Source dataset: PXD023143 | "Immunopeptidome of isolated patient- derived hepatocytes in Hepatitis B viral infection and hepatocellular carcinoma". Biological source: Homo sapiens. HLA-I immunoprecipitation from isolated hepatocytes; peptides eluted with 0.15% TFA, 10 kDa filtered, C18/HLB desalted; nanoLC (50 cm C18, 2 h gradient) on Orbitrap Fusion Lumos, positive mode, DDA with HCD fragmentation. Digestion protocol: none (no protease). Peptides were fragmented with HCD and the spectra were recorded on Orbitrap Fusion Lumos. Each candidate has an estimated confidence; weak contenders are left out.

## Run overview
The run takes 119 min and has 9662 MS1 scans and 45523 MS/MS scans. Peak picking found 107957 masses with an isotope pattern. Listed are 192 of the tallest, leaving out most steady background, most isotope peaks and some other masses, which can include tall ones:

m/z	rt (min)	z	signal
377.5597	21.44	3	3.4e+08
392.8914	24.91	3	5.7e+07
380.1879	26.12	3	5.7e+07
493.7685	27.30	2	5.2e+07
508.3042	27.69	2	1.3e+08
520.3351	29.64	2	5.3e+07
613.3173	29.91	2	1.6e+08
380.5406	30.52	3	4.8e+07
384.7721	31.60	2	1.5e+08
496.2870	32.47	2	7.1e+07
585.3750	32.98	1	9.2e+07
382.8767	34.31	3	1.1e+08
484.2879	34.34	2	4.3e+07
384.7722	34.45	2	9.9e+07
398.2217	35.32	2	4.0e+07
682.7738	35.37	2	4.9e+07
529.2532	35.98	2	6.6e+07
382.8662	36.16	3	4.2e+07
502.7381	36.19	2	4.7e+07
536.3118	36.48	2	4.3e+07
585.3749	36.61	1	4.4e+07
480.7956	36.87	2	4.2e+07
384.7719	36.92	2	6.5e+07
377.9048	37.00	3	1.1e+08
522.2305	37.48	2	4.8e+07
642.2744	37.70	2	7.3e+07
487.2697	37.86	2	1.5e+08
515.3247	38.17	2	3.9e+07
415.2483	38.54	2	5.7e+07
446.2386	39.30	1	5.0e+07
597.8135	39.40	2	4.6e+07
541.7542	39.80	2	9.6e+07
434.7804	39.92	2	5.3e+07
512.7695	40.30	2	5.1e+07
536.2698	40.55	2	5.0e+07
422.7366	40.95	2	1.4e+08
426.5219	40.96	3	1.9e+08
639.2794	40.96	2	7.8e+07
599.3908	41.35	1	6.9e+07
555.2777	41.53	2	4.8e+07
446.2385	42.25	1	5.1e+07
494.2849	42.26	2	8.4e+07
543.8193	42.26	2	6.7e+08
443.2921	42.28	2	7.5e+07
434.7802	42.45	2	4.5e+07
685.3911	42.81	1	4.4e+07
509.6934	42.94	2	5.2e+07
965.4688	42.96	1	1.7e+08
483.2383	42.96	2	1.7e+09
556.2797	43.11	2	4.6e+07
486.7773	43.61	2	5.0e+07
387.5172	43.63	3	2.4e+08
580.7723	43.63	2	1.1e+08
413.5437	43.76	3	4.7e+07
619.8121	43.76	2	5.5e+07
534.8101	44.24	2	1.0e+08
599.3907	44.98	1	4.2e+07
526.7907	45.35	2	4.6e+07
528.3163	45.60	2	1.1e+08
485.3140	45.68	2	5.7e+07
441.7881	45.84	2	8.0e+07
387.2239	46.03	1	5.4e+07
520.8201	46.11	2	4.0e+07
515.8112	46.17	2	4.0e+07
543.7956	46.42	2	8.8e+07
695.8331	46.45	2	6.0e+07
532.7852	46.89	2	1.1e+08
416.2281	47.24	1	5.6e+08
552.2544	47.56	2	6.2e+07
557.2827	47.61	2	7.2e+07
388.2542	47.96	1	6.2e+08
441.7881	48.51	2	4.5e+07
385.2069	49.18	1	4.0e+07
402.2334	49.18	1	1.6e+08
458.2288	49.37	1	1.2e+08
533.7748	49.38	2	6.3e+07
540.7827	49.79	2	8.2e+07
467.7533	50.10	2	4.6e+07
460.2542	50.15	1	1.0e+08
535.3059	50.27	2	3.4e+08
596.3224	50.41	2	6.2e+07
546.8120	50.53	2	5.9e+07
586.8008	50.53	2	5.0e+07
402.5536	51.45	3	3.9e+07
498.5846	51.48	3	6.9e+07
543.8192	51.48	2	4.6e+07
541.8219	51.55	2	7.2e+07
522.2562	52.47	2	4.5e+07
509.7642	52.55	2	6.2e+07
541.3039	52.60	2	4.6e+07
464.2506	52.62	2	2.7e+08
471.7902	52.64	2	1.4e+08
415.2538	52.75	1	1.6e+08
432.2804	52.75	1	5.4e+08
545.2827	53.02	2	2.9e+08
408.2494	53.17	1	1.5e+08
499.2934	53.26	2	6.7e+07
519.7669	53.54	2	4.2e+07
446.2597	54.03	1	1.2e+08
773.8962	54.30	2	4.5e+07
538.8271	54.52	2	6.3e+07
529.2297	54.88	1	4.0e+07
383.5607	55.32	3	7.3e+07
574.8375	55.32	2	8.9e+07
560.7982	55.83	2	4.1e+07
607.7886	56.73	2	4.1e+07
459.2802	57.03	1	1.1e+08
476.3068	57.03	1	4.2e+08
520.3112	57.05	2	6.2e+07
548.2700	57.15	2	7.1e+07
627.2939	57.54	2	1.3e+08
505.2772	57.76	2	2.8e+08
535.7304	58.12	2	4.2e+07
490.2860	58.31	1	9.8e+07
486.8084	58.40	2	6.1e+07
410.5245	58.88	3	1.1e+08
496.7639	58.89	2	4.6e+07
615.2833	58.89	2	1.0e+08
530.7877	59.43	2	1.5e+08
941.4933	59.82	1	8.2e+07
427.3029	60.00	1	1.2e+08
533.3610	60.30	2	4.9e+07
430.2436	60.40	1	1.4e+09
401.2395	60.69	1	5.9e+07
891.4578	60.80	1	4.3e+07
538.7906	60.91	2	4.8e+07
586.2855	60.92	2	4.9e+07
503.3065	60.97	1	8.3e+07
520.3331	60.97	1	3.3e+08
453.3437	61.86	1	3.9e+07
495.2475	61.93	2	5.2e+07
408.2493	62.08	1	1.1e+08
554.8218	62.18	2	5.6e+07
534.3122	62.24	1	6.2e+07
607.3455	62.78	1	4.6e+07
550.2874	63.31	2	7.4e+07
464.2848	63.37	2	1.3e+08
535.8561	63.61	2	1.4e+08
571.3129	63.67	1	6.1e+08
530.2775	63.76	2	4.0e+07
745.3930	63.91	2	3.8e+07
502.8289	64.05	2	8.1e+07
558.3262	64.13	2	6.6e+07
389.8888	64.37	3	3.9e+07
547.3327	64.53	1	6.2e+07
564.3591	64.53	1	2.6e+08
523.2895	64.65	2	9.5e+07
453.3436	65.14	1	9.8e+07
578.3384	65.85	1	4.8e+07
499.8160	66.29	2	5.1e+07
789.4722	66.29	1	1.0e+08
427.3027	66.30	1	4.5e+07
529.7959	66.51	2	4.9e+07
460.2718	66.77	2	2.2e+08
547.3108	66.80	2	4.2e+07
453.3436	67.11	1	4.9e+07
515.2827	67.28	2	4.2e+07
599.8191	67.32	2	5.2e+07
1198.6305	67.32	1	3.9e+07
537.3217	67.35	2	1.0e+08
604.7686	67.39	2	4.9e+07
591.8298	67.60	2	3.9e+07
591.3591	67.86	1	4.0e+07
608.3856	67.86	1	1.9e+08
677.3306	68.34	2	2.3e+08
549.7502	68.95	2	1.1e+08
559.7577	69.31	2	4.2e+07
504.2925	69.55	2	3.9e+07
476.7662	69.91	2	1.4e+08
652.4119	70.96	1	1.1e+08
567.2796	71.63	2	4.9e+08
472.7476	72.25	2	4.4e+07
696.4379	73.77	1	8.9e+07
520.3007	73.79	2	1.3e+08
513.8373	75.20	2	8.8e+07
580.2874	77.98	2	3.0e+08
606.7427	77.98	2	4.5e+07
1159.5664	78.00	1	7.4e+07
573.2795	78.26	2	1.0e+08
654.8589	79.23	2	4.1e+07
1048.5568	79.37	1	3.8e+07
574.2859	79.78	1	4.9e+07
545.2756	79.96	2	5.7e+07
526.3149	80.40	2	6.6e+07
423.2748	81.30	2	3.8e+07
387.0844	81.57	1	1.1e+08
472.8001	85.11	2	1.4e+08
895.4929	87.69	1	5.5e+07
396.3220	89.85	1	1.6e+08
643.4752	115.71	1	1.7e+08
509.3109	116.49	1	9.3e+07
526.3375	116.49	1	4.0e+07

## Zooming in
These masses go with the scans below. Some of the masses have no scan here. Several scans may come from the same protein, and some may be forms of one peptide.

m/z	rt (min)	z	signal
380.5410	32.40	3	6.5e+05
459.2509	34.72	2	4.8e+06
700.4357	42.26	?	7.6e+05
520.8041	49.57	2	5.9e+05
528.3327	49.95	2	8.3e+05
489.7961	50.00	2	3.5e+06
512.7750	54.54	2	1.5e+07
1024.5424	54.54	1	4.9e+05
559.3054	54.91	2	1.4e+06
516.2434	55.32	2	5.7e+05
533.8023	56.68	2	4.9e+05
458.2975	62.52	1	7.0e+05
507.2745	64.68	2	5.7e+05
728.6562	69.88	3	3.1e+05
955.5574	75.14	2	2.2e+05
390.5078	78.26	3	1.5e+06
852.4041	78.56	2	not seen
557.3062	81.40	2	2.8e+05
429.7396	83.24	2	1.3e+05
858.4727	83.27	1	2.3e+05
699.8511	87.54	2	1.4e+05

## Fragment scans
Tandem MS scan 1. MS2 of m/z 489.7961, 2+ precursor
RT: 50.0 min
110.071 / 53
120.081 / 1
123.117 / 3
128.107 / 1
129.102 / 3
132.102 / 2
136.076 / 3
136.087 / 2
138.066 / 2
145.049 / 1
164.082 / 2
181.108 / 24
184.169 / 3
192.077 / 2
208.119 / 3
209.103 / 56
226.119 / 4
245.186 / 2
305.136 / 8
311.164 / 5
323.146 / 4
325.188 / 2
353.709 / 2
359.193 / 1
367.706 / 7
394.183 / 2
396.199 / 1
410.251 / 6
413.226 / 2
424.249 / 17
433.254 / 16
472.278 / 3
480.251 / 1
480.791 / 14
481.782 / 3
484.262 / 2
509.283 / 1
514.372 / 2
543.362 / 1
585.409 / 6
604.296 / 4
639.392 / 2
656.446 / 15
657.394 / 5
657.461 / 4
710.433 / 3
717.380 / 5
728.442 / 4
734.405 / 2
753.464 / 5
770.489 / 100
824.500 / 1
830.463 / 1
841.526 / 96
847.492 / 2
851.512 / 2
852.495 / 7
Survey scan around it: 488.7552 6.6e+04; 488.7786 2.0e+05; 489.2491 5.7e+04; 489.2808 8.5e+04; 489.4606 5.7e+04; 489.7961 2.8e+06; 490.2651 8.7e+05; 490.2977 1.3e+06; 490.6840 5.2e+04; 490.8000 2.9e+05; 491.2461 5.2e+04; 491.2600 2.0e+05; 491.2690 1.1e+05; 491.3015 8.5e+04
Match: HANAARLLI
Estimated probability: 0.99
Other candidates: nothing close
Protein: Sialoadhesin (SIGLEC1, Q9BZZ2)
Peak annotations:
- y1, 132.102
- y2, 245.186
- y4, 514.372
- y5, 585.409
- y6, 656.446
- y7, 770.489
- y8, 841.526
- b2, 209.103
- b3, 323.146
- b4, 394.183
- b6²⁺, 311.164
- b7, 734.405
- b7²⁺, 367.706
- b8, 847.492
- b8²⁺, 424.249
- y7-NH3, 753.464
- y8-NH3, 824.500
- b3-H2O, 305.136
- b6-NH3, 604.296
- b7-NH3, 717.380
- b7-NH3²⁺, 359.193
- b8-NH3, 830.463
- a2, 181.108
- precursor-H2O²⁺, 480.791
- int. NAAR, 413.226
- H immonium, 110.071

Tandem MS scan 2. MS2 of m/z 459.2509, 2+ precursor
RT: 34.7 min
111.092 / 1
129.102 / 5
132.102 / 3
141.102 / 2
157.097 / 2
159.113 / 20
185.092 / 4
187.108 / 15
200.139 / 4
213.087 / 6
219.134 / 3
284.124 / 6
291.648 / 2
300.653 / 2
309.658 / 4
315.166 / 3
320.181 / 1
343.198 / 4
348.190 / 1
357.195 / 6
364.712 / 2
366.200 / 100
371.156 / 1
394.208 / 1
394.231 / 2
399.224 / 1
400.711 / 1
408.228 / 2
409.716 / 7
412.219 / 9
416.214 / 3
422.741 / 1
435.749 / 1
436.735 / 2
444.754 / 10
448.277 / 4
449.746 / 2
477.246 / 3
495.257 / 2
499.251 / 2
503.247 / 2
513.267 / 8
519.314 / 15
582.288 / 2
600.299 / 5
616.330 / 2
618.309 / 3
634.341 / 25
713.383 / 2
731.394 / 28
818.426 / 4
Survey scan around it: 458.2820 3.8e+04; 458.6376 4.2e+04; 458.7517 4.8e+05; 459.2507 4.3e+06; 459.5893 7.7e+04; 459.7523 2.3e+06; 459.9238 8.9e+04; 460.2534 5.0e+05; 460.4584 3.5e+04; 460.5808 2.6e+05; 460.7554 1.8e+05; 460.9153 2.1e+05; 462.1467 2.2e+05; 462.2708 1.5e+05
Match: VSPDAKTSL
Estimated probability: 0.99
Other candidates: nothing close
Protein: Very large A-kinase anchor protein (CRYBG3, Q68DQ2)
Peak annotations:
- y1, 132.102
- y2, 219.134
- y3, 320.181
- y4, 448.277
- y5, 519.314
- y6, 634.341
- y7, 731.394
- y7²⁺, 366.200
- y8, 818.426
- y8²⁺, 409.716
- b2, 187.108
- y6-H2O, 616.330
- y7-H2O, 713.383
- y7-H2O²⁺, 357.195
- y8-H2O²⁺, 400.711
- a2, 159.113
- int. SP-CO, 157.097
- int. SP, 185.092
- int. AK, 200.139
- int. PD, 213.087
- int. PDA, 284.124
- int. DAK, 315.166
- int. SPDA, 371.156
- int. PDAK, 412.219
- int. DAKT, 416.214
- int. PDAKT, 513.267
- int. PDAKTS, 600.299

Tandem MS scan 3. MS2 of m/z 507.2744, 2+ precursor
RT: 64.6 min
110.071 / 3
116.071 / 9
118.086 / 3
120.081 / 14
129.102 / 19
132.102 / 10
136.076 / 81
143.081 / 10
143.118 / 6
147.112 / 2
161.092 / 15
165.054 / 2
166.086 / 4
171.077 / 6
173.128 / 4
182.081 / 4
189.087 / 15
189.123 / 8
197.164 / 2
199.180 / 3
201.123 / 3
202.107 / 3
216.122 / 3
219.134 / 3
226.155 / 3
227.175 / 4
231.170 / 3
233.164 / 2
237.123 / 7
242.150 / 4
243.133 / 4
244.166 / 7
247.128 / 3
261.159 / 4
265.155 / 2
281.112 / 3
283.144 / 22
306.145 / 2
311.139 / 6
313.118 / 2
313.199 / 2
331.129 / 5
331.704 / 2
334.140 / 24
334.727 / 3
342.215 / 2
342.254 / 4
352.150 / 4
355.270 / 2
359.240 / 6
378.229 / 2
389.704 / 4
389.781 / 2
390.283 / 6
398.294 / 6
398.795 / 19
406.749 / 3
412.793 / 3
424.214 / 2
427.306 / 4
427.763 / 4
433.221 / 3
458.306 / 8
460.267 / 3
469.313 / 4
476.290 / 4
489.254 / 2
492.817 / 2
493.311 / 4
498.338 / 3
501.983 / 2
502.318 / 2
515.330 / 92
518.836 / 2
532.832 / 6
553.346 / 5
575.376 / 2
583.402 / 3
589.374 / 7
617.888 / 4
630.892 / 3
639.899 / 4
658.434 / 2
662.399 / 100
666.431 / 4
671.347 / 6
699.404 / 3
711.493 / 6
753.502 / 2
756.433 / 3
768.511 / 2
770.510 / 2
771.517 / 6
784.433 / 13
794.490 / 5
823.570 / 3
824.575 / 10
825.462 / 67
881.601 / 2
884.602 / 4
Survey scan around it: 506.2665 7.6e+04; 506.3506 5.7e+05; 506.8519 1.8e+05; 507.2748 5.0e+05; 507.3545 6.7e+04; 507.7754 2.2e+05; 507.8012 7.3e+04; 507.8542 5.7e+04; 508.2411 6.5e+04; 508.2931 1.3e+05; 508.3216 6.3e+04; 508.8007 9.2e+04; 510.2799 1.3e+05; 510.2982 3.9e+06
Match: STYFGVRAL
Estimated probability: 0.99
Other candidates: nothing close
Protein: Sialoadhesin (SIGLEC1, Q9BZZ2)
Peak annotations:
- y1, 132.102
- y3, 359.240
- y4, 458.306
- y5, 515.330
- y6, 662.399
- y6²⁺, 331.704
- y7, 825.462
- b2, 189.087
- b3, 352.150
- y3-NH3, 342.215
- b2-H2O, 171.077
- b3-H2O, 334.140
- a2, 161.092
- int. YF-CO, 283.144
- int. YF, 311.139
- int. GVR, 313.199
- int. FGVR, 460.267
- F immonium, 120.081
- Y immonium, 136.076

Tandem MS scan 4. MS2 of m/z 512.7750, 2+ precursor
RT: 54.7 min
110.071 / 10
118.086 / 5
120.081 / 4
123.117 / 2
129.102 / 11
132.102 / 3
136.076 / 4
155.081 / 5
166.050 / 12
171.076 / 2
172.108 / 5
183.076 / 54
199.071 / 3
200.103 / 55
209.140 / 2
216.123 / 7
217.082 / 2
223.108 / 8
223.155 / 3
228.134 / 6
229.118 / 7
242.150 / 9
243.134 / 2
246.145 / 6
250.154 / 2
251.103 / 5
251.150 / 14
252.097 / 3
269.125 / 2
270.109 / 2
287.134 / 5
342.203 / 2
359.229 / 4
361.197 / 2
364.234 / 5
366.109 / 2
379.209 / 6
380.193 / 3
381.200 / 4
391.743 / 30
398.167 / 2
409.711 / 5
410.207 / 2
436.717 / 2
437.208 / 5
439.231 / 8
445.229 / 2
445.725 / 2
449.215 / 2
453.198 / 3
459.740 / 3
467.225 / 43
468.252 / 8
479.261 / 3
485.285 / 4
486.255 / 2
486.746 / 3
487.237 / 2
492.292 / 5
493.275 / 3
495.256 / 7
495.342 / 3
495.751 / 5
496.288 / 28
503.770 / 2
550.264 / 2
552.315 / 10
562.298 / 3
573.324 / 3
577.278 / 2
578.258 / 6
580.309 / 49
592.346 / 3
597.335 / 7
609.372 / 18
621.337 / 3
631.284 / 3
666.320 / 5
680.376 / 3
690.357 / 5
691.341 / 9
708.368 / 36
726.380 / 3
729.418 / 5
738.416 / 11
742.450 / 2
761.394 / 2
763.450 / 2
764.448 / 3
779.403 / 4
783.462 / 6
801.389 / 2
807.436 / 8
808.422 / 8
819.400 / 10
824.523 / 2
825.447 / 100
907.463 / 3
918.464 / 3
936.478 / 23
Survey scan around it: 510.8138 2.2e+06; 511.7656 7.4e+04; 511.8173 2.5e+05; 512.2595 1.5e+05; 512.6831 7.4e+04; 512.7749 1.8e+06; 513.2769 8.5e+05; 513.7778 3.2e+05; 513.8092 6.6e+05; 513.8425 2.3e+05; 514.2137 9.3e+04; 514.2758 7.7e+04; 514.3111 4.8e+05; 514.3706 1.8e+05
Match: AQSEIHLQV
Estimated probability: 0.99
Other candidates: nothing close
Protein: Sialoadhesin (SIGLEC1, Q9BZZ2)
Peak annotations:
- y1, 118.086
- y2, 246.145
- y3, 359.229
- y4, 496.288
- y5, 609.372
- y6, 738.416
- y7, 825.447
- b2, 200.103
- b3, 287.134
- b6, 666.320
- b7, 779.403
- b8, 907.463
- y2-H2O, 228.134
- y2-NH3, 229.118
- y3-NH3, 342.203
- y4-NH3, 479.261
- y5-NH3, 592.346
- y6-NH3²⁺, 361.197
- y7-H2O, 807.436
- y7-NH3, 808.422
- y8-NH3, 936.478
- y8-H2O²⁺, 468.252
- b2-NH3, 183.076
- b3-H2O, 269.125
- b3-NH3, 270.109
- b4-H2O, 398.167
- b7-H2O, 761.394
- b7-H2O²⁺, 381.200
- b8-H2O²⁺, 445.229
- b8-NH3²⁺, 445.725
- a2, 172.108
- precursor-H2O²⁺, 503.770
- int. SE-H2O, 199.071
- int. SE, 217.082
- int. IH-CO, 223.155
- int. LQ, 242.150
- int. EI, 243.134
- int. IH, 251.150
- int. IHL, 364.234
- int. HLQ, 379.209
- int. EIH, 380.193
- int. SEIH, 467.225
- int. IHLQ, 492.292
- int. EIHL, 493.275
- H immonium, 110.071

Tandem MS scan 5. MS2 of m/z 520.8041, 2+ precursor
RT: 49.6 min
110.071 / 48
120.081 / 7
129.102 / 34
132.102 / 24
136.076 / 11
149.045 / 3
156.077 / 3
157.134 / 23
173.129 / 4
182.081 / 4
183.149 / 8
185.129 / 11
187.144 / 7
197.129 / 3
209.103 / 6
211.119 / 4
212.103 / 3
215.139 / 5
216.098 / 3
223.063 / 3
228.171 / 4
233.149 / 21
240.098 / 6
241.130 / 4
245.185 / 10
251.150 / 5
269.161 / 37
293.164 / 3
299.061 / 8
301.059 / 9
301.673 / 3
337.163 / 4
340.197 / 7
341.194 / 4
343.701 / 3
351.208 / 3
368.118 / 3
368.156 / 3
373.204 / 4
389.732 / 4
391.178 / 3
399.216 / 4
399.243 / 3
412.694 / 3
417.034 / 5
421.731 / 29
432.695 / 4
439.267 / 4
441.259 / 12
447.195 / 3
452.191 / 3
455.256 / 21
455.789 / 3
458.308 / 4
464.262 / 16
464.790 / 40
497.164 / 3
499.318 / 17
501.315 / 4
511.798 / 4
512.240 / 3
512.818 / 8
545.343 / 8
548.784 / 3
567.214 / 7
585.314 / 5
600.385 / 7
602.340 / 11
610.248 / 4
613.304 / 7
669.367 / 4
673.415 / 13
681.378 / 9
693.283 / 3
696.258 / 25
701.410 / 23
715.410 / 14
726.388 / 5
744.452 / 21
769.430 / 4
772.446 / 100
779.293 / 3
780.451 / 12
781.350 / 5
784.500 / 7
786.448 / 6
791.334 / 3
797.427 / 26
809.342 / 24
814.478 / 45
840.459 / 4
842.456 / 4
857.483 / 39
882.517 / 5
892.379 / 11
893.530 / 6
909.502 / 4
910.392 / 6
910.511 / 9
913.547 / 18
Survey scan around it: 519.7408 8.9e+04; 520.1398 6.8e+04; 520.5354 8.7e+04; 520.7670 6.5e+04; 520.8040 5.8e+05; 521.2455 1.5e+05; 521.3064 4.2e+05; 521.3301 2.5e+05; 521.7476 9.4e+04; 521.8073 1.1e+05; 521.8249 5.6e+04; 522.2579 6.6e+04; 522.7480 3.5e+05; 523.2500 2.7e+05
Match: ARFVQVAHL
Estimated probability: 0.95
Other candidates: nothing close
Protein: B-cell lymphoma 6 protein (BCL6, P41182)
Peak annotations:
- y1, 132.102
- y2, 269.161
- y3, 340.197
- y4, 439.267
- b5, 602.340
- b5²⁺, 301.673
- b6, 701.410
- b6²⁺, 351.208
- b7, 772.446
- b8, 909.502
- b8²⁺, 455.256
- y2-H2O, 251.150
- b2-NH3, 211.119
- b5-NH3, 585.314
- b5-NH3²⁺, 293.164
- a6, 673.415
- a7, 744.452
- precursor-H2O²⁺, 511.798
- H immonium, 110.071
- F immonium, 120.081

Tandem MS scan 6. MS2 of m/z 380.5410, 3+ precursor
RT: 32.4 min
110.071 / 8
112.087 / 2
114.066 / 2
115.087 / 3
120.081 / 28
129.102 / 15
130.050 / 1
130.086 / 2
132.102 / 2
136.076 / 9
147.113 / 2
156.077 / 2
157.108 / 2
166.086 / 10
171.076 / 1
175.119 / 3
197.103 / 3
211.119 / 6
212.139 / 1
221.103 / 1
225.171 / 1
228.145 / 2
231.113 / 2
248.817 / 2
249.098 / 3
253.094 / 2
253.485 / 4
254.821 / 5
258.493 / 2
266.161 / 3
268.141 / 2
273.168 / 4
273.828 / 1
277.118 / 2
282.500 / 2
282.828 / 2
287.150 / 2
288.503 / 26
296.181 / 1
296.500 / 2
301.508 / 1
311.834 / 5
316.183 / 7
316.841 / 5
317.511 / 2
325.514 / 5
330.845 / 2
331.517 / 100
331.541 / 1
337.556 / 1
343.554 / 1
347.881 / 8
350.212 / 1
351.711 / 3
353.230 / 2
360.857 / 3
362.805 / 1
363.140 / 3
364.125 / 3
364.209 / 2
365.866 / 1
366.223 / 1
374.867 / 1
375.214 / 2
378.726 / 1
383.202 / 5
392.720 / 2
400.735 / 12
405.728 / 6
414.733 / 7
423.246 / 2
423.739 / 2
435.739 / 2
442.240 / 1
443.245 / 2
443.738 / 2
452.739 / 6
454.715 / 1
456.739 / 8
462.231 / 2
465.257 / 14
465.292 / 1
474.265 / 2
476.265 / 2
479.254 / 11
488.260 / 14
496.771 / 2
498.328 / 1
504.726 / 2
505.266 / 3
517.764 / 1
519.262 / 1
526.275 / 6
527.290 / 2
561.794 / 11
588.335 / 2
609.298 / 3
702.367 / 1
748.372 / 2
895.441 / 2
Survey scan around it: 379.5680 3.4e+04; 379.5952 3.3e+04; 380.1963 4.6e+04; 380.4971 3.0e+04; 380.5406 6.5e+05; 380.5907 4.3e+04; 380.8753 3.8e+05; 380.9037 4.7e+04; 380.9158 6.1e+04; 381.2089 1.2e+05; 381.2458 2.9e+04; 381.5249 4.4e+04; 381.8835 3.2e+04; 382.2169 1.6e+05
Match: ARFRGRTEF
Estimated probability: 0.99
Other candidates: nothing close
Protein: Sialoadhesin (SIGLEC1, Q9BZZ2)
Peak annotations:
- y1, 166.086
- y5, 609.298
- y6²⁺, 383.202
- y7²⁺, 456.739
- b2, 228.145
- b3, 375.214
- b4²⁺, 266.161
- b5, 588.335
- b7²⁺, 423.246
- y2-H2O, 277.118
- y6-NH3, 748.372
- y7-NH3, 895.441
- y8-NH3²⁺, 526.275
- b2-NH3, 211.119
- b6-NH3²⁺, 364.209
- b7-NH3²⁺, 414.733
- b8-NH3²⁺, 479.254
- precursor-NH3³⁺, 374.867
- R-NH3 immonium, 112.087
- F immonium, 120.081

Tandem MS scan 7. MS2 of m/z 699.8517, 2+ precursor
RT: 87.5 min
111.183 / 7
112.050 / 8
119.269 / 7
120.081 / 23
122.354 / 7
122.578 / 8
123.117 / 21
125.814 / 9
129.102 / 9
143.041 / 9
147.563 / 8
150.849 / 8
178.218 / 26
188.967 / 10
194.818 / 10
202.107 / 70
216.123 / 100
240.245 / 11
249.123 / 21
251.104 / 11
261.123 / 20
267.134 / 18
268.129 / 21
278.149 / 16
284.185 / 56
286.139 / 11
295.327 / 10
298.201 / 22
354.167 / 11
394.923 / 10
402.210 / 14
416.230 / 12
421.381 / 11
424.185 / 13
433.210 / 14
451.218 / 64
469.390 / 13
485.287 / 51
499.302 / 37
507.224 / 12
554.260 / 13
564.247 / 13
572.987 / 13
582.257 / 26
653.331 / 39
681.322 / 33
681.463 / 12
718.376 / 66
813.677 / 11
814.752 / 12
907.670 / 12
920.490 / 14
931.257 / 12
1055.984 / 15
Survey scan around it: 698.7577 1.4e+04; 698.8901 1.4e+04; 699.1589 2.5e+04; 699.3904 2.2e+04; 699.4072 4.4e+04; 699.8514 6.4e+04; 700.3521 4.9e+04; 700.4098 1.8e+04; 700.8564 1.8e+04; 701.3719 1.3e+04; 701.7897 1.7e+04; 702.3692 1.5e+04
Match: PYYTGVPGLPSTF
Estimated probability: 0.99
Other candidates: nothing close
Protein: Ubiquitin-associated protein 2-like (UBAP2L, Q14157)
Peak annotations:
- y2, 267.134
- y3, 354.167
- y4, 451.218
- y7, 718.376
- b2, 261.123
- b3, 424.185
- b5, 582.257
- b6, 681.322
- y2-H2O, 249.123
- y4-H2O, 433.210
- b4-H2O, 507.224
- b5-H2O, 564.247
- a5, 554.260
- a6, 653.331
- int. PST-H2O, 268.129
- int. PST, 286.139
- F immonium, 120.081

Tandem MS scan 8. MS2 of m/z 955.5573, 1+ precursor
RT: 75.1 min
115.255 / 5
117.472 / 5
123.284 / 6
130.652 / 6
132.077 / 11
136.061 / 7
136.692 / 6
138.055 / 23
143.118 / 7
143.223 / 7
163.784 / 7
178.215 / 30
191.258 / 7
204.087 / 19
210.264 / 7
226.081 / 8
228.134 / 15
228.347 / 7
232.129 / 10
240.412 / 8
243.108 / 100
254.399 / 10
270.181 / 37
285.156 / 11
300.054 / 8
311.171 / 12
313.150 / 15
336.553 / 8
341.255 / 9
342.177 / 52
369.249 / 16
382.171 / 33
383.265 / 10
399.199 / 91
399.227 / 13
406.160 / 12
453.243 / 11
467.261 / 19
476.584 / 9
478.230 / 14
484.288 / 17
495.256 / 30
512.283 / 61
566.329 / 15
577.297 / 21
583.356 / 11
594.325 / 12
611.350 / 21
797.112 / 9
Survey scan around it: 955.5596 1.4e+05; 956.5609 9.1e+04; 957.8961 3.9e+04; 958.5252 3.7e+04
Match: NQVGIVLNV
Estimated probability: 0.99
Other candidates: nothing close
Protein: Pogo transposable element with ZNF domain (POGZ, Q7Z3K3)
Peak annotations:
- y2, 232.129
- b2, 243.108
- b3, 342.177
- b4, 399.199
- b5, 512.283
- b6, 611.350
- b4-NH3, 382.171
- b5-NH3, 495.256
- b6-NH3, 594.325
- a5, 484.288
- a6, 583.356
- int. QV, 228.134
- int. VGI, 270.181
- int. QVG, 285.156
- int. VGIV, 369.249
- int. GIVL, 383.265

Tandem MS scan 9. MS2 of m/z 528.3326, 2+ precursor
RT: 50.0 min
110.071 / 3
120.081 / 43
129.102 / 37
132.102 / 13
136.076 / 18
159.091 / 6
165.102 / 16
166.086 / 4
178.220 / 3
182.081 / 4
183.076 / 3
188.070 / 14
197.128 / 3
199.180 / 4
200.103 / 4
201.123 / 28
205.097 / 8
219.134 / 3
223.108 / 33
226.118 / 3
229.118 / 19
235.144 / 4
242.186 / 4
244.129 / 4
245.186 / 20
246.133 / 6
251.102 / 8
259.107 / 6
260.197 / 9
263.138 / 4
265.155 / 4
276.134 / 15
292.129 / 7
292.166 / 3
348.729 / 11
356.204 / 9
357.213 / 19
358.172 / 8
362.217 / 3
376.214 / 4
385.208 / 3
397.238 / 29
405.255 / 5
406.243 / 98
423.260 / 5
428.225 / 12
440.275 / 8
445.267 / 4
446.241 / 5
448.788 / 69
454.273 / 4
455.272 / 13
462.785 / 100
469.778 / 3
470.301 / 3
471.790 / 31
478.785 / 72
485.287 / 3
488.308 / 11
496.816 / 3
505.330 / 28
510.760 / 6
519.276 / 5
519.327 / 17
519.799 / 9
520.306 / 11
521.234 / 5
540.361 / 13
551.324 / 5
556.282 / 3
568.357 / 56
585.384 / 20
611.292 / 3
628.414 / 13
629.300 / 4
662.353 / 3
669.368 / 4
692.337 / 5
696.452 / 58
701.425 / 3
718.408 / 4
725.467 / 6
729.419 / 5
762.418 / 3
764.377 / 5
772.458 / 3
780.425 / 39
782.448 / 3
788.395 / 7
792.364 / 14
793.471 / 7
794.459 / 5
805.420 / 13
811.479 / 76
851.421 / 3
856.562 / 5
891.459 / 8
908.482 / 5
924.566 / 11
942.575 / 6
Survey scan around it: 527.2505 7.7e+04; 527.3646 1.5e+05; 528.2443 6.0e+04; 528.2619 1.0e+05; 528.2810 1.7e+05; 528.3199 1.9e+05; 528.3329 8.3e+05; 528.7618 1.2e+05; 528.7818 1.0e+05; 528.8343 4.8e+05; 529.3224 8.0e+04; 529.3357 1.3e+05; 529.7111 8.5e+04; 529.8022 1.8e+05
Match: AQRVIKDLI
Estimated probability: 0.99
Other candidates: nothing close
Protein: Tumor necrosis factor alpha-induced protein 8-like protein 2 (TNFAIP8L2, Q6P589)
Peak annotations:
- y1, 132.102
- y2, 245.186
- y4, 488.308
- y7, 856.562
- b2, 200.103
- b3, 356.204
- b4, 455.272
- b5, 568.357
- b6, 696.452
- b6²⁺, 348.729
- b7, 811.479
- b7²⁺, 406.243
- b8, 924.566
- b8²⁺, 462.785
- y4-H2O, 470.301
- b2-NH3, 183.076
- b4-H2O²⁺, 219.134
- b5-NH3, 551.324
- b7-H2O, 793.471
- b7-NH3, 794.459
- b7-H2O²⁺, 397.238
- b8-NH3²⁺, 454.273
- a5, 540.361
- precursor-H2O²⁺, 519.327
- int. DL-CO, 201.123
- int. DL, 229.118
- int. IK, 242.186
- int. KD, 244.129
- int. IKD, 357.213

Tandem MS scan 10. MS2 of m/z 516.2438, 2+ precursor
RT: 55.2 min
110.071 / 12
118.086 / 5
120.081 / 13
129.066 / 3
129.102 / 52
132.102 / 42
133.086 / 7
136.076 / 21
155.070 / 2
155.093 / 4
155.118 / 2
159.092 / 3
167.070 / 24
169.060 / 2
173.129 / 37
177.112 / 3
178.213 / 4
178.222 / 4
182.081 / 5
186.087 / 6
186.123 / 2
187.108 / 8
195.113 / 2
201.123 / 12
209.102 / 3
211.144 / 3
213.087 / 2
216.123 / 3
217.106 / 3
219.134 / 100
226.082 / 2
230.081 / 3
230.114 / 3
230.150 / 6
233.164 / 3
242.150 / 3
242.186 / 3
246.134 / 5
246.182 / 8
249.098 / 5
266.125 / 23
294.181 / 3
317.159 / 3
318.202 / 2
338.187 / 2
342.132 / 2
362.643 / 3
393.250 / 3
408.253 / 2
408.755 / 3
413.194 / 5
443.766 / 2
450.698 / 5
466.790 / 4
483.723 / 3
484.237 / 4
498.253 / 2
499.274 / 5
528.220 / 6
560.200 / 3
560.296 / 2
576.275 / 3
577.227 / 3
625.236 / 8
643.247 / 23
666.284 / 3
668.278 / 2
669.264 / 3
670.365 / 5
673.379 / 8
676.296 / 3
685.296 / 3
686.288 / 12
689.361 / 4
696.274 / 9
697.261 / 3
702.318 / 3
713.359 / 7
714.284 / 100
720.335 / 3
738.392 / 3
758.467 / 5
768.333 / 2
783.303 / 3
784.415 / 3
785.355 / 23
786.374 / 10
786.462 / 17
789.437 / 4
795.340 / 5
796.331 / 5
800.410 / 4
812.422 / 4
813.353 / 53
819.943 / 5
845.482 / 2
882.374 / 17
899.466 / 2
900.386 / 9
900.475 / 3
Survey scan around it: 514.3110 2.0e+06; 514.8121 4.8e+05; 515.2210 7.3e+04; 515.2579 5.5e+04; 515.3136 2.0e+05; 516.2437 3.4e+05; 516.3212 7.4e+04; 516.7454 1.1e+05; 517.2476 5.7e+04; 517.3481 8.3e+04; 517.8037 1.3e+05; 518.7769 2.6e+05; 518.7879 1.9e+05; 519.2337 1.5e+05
Match: HQFDDAVSI
Estimated probability: 0.99
Other candidates: nothing close
Protein: Calcium-transporting ATPase type 2C member 1 (ATP2C1, P98194)
Peak annotations:
- y1, 132.102
- y2, 219.134
- y3, 318.202
- b2, 266.125
- b3, 413.194
- b4, 528.220
- b5, 643.247
- b6, 714.284
- b7, 813.353
- b8, 900.386
- b8²⁺, 450.698
- y2-H2O, 201.123
- b2-NH3, 249.098
- b5-H2O, 625.236
- b6-H2O, 696.274
- b6-NH3, 697.261
- b7-H2O, 795.340
- b7-NH3, 796.331
- b8-H2O, 882.374
- a6, 686.288
- a7, 785.355
- int. VS, 187.108
- H immonium, 110.071
- F immonium, 120.081

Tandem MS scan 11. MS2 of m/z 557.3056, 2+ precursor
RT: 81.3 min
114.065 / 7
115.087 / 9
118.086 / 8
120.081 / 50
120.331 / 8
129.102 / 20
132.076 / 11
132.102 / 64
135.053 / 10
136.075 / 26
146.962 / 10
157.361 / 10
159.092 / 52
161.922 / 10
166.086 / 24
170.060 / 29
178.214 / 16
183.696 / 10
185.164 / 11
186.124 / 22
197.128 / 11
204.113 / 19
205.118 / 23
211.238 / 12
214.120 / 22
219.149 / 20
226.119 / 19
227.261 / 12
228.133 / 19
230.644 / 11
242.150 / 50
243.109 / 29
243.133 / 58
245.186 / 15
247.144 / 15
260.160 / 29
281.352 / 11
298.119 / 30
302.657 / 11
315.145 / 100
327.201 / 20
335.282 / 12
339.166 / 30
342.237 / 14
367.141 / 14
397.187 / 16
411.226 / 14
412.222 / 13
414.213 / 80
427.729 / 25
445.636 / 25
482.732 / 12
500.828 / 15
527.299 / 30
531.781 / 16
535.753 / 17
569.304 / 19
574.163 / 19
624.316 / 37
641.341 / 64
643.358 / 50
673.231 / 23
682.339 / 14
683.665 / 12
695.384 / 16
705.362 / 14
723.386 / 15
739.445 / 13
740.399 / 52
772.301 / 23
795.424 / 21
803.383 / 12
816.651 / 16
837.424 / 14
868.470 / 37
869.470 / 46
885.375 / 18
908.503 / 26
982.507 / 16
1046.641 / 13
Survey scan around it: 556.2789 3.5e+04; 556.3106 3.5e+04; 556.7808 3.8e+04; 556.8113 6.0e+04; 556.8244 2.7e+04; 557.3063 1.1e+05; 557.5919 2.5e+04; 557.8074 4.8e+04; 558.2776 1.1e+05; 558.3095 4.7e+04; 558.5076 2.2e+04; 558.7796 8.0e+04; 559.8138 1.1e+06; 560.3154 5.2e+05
Match: WQVLNVNQI
Estimated probability: 0.99
Other candidates: nothing close
Protein: Deoxyribonuclease-2-alpha (DNASE2, O00115)
Peak annotations:
- y1, 132.102
- y2, 260.160
- b2, 315.145
- b3, 414.213
- b4, 527.299
- b5, 641.341
- b8, 982.507
- y2-H2O, 242.150
- y2-NH3, 243.133
- b2-NH3, 298.119
- b3-NH3, 397.187
- b5-NH3, 624.316
- b6-NH3, 723.386
- b7-NH3, 837.424
- int. VLN, 327.201
- W immonium, 159.092

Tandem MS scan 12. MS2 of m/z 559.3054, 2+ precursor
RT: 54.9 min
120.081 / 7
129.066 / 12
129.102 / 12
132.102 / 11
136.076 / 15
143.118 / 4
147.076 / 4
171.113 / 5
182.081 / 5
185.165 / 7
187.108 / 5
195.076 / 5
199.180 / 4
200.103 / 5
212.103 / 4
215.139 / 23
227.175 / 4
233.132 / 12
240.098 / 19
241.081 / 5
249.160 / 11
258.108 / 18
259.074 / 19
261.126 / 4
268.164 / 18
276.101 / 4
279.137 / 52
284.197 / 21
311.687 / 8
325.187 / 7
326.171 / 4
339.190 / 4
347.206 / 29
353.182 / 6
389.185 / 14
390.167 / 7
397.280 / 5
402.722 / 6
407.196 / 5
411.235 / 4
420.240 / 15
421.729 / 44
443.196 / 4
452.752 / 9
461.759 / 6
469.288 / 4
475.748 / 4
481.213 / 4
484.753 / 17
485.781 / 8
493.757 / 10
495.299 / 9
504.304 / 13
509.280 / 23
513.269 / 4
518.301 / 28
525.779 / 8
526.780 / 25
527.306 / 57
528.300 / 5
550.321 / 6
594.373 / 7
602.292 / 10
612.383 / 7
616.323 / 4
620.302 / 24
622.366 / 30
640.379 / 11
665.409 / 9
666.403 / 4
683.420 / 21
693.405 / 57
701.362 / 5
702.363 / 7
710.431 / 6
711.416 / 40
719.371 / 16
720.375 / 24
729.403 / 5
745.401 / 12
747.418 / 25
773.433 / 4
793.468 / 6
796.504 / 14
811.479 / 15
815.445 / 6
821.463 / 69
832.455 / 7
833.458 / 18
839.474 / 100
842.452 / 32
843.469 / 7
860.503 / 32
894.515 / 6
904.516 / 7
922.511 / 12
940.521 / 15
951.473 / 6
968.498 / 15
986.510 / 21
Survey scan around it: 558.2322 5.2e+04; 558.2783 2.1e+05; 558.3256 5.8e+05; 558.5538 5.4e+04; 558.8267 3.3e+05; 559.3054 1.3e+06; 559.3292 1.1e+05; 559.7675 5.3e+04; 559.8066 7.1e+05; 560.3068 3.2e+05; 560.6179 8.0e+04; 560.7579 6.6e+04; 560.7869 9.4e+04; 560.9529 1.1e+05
Match: EQIRLAQM(+15.99)I
Estimated probability: 0.99
Other candidates: nothing close
Protein: Ubiquitin-associated protein 2-like (UBAP2L, Q14157)
Peak annotations:
- y1, 132.102
- y2, 279.137
- y3, 407.196
- y6, 747.418
- y7, 860.503
- b2, 258.108
- b5, 640.379
- b6, 711.416
- b7, 839.474
- b7²⁺, 420.240
- b8, 986.510
- b8²⁺, 493.757
- y2-CH4SO, 215.139
- y2-H2O, 261.126
- y3-H2O, 389.185
- y3-NH3, 390.167
- y7-CH4SO, 796.504
- y7-NH3, 843.469
- b2-H2O, 240.098
- b2-NH3, 241.081
- b3-H2O, 353.182
- b4-H2O, 509.280
- b5-H2O, 622.366
- b5-H2O²⁺, 311.687
- b6-H2O, 693.405
- b6-H2O²⁺, 347.206
- b7-H2O, 821.463
- b7-H2O²⁺, 411.235
- b8-CH4SO, 922.511
- b8-H2O, 968.498
- b8-H2O²⁺, 484.753
- a5, 612.383
- a6, 683.420
- a7, 811.479
- precursor-CH4SO²⁺, 527.306
- int. AQ, 200.103
- int. QM(+15.99), 276.101
- int. RLAQ, 469.288

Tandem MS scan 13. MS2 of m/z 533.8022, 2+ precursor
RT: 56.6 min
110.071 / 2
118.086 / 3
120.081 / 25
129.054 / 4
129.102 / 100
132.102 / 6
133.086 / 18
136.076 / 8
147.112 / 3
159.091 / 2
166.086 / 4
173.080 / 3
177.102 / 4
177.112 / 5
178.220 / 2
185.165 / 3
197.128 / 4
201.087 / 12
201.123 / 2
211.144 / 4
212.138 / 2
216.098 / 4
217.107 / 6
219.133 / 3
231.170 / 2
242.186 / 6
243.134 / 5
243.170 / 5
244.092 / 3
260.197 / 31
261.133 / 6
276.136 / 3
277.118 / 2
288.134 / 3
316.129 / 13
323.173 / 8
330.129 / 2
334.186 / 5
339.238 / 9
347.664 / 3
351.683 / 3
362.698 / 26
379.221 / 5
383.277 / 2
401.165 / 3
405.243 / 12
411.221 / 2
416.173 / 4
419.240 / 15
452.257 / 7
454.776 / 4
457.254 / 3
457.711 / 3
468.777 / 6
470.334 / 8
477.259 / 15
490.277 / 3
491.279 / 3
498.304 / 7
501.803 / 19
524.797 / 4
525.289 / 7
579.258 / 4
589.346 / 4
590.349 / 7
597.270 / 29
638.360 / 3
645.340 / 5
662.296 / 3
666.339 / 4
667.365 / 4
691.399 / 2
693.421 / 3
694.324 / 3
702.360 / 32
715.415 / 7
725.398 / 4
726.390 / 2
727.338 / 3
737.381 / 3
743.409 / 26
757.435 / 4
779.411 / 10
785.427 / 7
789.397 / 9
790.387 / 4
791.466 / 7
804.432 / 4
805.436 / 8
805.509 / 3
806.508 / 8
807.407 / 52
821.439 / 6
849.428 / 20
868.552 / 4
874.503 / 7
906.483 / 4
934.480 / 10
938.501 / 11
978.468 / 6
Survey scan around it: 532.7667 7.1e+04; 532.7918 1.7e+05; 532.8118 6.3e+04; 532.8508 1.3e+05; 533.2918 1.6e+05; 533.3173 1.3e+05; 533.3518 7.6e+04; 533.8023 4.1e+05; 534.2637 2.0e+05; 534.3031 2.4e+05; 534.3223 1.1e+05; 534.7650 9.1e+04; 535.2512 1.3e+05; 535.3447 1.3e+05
Match: KM(+15.99)SSFPLKI
Estimated probability: 0.99
Other candidates: nothing close
Protein: Very large A-kinase anchor protein (CRYBG3, Q68DQ2)
Peak annotations:
- y1, 132.102
- y2, 260.197
- y4, 470.334
- y7, 791.466
- y8, 938.501
- b2, 276.136
- b5, 597.270
- b6, 694.324
- b6²⁺, 347.664
- b7, 807.407
- y2-H2O, 242.186
- y2-NH3, 243.170
- y8-CH4SO, 874.503
- b2-CH4SO, 212.138
- b5-H2O, 579.258
- b7-CH4SO, 743.409
- b7-H2O, 789.397
- b7-NH3, 790.387
- a7, 779.411
- precursor-CH4SO²⁺, 501.803
- precursor-H2O²⁺, 524.797
- precursor-NH3²⁺, 525.289
- int. PLK, 339.238
- F immonium, 120.081

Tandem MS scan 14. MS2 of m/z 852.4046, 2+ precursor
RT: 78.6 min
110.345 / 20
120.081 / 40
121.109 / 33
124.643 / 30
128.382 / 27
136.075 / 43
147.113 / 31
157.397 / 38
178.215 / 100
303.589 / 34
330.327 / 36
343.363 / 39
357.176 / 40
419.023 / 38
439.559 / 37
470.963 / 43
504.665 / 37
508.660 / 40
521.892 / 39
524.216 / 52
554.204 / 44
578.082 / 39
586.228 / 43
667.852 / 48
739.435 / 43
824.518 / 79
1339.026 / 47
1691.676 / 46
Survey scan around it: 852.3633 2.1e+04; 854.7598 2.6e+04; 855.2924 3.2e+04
Match: not identified

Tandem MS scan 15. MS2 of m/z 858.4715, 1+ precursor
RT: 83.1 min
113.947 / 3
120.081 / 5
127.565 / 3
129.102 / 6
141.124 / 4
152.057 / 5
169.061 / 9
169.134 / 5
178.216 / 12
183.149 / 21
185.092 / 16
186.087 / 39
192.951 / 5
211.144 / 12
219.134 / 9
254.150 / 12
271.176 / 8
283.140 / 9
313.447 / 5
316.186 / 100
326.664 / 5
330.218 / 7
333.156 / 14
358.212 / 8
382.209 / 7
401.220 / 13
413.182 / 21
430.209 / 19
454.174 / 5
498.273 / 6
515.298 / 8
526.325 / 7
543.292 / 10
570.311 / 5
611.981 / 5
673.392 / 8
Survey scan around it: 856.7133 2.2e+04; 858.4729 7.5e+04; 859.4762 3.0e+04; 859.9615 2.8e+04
Match: GQFPIPSI
Estimated probability: 0.99
Other candidates: nothing close
Protein: Leukocyte immunoglobulin-like receptor subfamily B member 1 (LILRB1, Q8NHL6) (or a close relative)
Peak annotations:
- y2, 219.134
- y3, 316.186
- y5, 526.325
- y6, 673.392
- b2, 186.087
- b3, 333.156
- b4, 430.209
- b5, 543.292
- b4-NH3, 413.182
- a5, 515.298
- int. PI-CO, 183.149
- int. PS, 185.092
- int. PI, 211.144
- int. FPI, 358.212
- F immonium, 120.081

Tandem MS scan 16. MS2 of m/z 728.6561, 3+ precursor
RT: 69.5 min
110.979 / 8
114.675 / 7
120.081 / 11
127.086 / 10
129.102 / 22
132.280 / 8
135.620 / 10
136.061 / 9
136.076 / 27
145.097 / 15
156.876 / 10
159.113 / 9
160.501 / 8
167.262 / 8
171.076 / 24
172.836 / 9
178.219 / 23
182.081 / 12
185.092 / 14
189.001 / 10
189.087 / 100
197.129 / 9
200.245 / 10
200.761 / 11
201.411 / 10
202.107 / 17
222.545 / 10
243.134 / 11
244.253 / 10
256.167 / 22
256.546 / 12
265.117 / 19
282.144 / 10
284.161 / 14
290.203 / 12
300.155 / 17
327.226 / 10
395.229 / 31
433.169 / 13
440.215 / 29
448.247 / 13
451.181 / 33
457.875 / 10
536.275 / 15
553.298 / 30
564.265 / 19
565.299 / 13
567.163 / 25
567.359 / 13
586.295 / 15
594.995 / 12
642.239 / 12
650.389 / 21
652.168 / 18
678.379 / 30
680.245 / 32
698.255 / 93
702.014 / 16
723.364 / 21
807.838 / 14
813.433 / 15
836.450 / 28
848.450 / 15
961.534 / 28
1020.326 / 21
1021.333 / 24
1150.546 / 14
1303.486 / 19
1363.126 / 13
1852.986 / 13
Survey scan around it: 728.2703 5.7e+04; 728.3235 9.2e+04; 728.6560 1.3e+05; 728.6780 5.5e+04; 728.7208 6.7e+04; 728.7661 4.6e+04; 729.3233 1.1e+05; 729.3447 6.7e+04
Match: not identified

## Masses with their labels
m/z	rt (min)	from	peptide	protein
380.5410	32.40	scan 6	ARFRGRTEF	SIGLEC1
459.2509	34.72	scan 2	VSPDAKTSL	CRYBG3
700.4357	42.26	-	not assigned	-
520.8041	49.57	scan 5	ARFVQVAHL	BCL6
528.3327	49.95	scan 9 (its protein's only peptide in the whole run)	AQRVIKDLI	TNFAIP8L2 (rests on one peptide)
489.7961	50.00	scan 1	HANAARLLI	SIGLEC1
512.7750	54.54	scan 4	AQSEIHLQV	SIGLEC1
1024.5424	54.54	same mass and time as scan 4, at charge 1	AQSEIHLQV	SIGLEC1
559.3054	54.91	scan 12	EQIRLAQM(+15.99)I	UBAP2L
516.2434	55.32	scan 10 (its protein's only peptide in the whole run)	HQFDDAVSI	ATP2C1 (rests on one peptide)
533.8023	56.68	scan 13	KM(+15.99)SSFPLKI	CRYBG3
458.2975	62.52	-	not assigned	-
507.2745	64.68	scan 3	STYFGVRAL	SIGLEC1
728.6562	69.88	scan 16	not assigned	-
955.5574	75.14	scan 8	NQVGIVLNV	POGZ
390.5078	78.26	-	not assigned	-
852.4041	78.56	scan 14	not assigned	-
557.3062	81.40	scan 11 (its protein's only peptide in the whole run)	WQVLNVNQI	DNASE2 (rests on one peptide)
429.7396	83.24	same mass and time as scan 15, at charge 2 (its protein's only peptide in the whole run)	GQFPIPSI	LILRB1 (or a close relative) (rests on one peptide)
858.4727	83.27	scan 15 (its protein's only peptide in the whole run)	GQFPIPSI	LILRB1 (or a close relative) (rests on one peptide)
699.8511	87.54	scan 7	PYYTGVPGLPSTF	UBAP2L

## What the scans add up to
- Scans 1, 3, 4 and 6: 4 peptides of Sialoadhesin (SIGLEC1, Q9BZZ2). These scans cover residues 81-89, 226-234, 507-515 and 1625-1633 of its 1709 residues.
- Scans 2 and 13: 2 peptides of Very large A-kinase anchor protein (CRYBG3, Q68DQ2). These scans cover residues 635-643 and 855-863 of its 2970 residues.
- Scans 7 and 12: 2 peptides of Ubiquitin-associated protein 2-like (UBAP2L, Q14157). These scans cover residues 34-42 and 912-924 of its 1087 residues.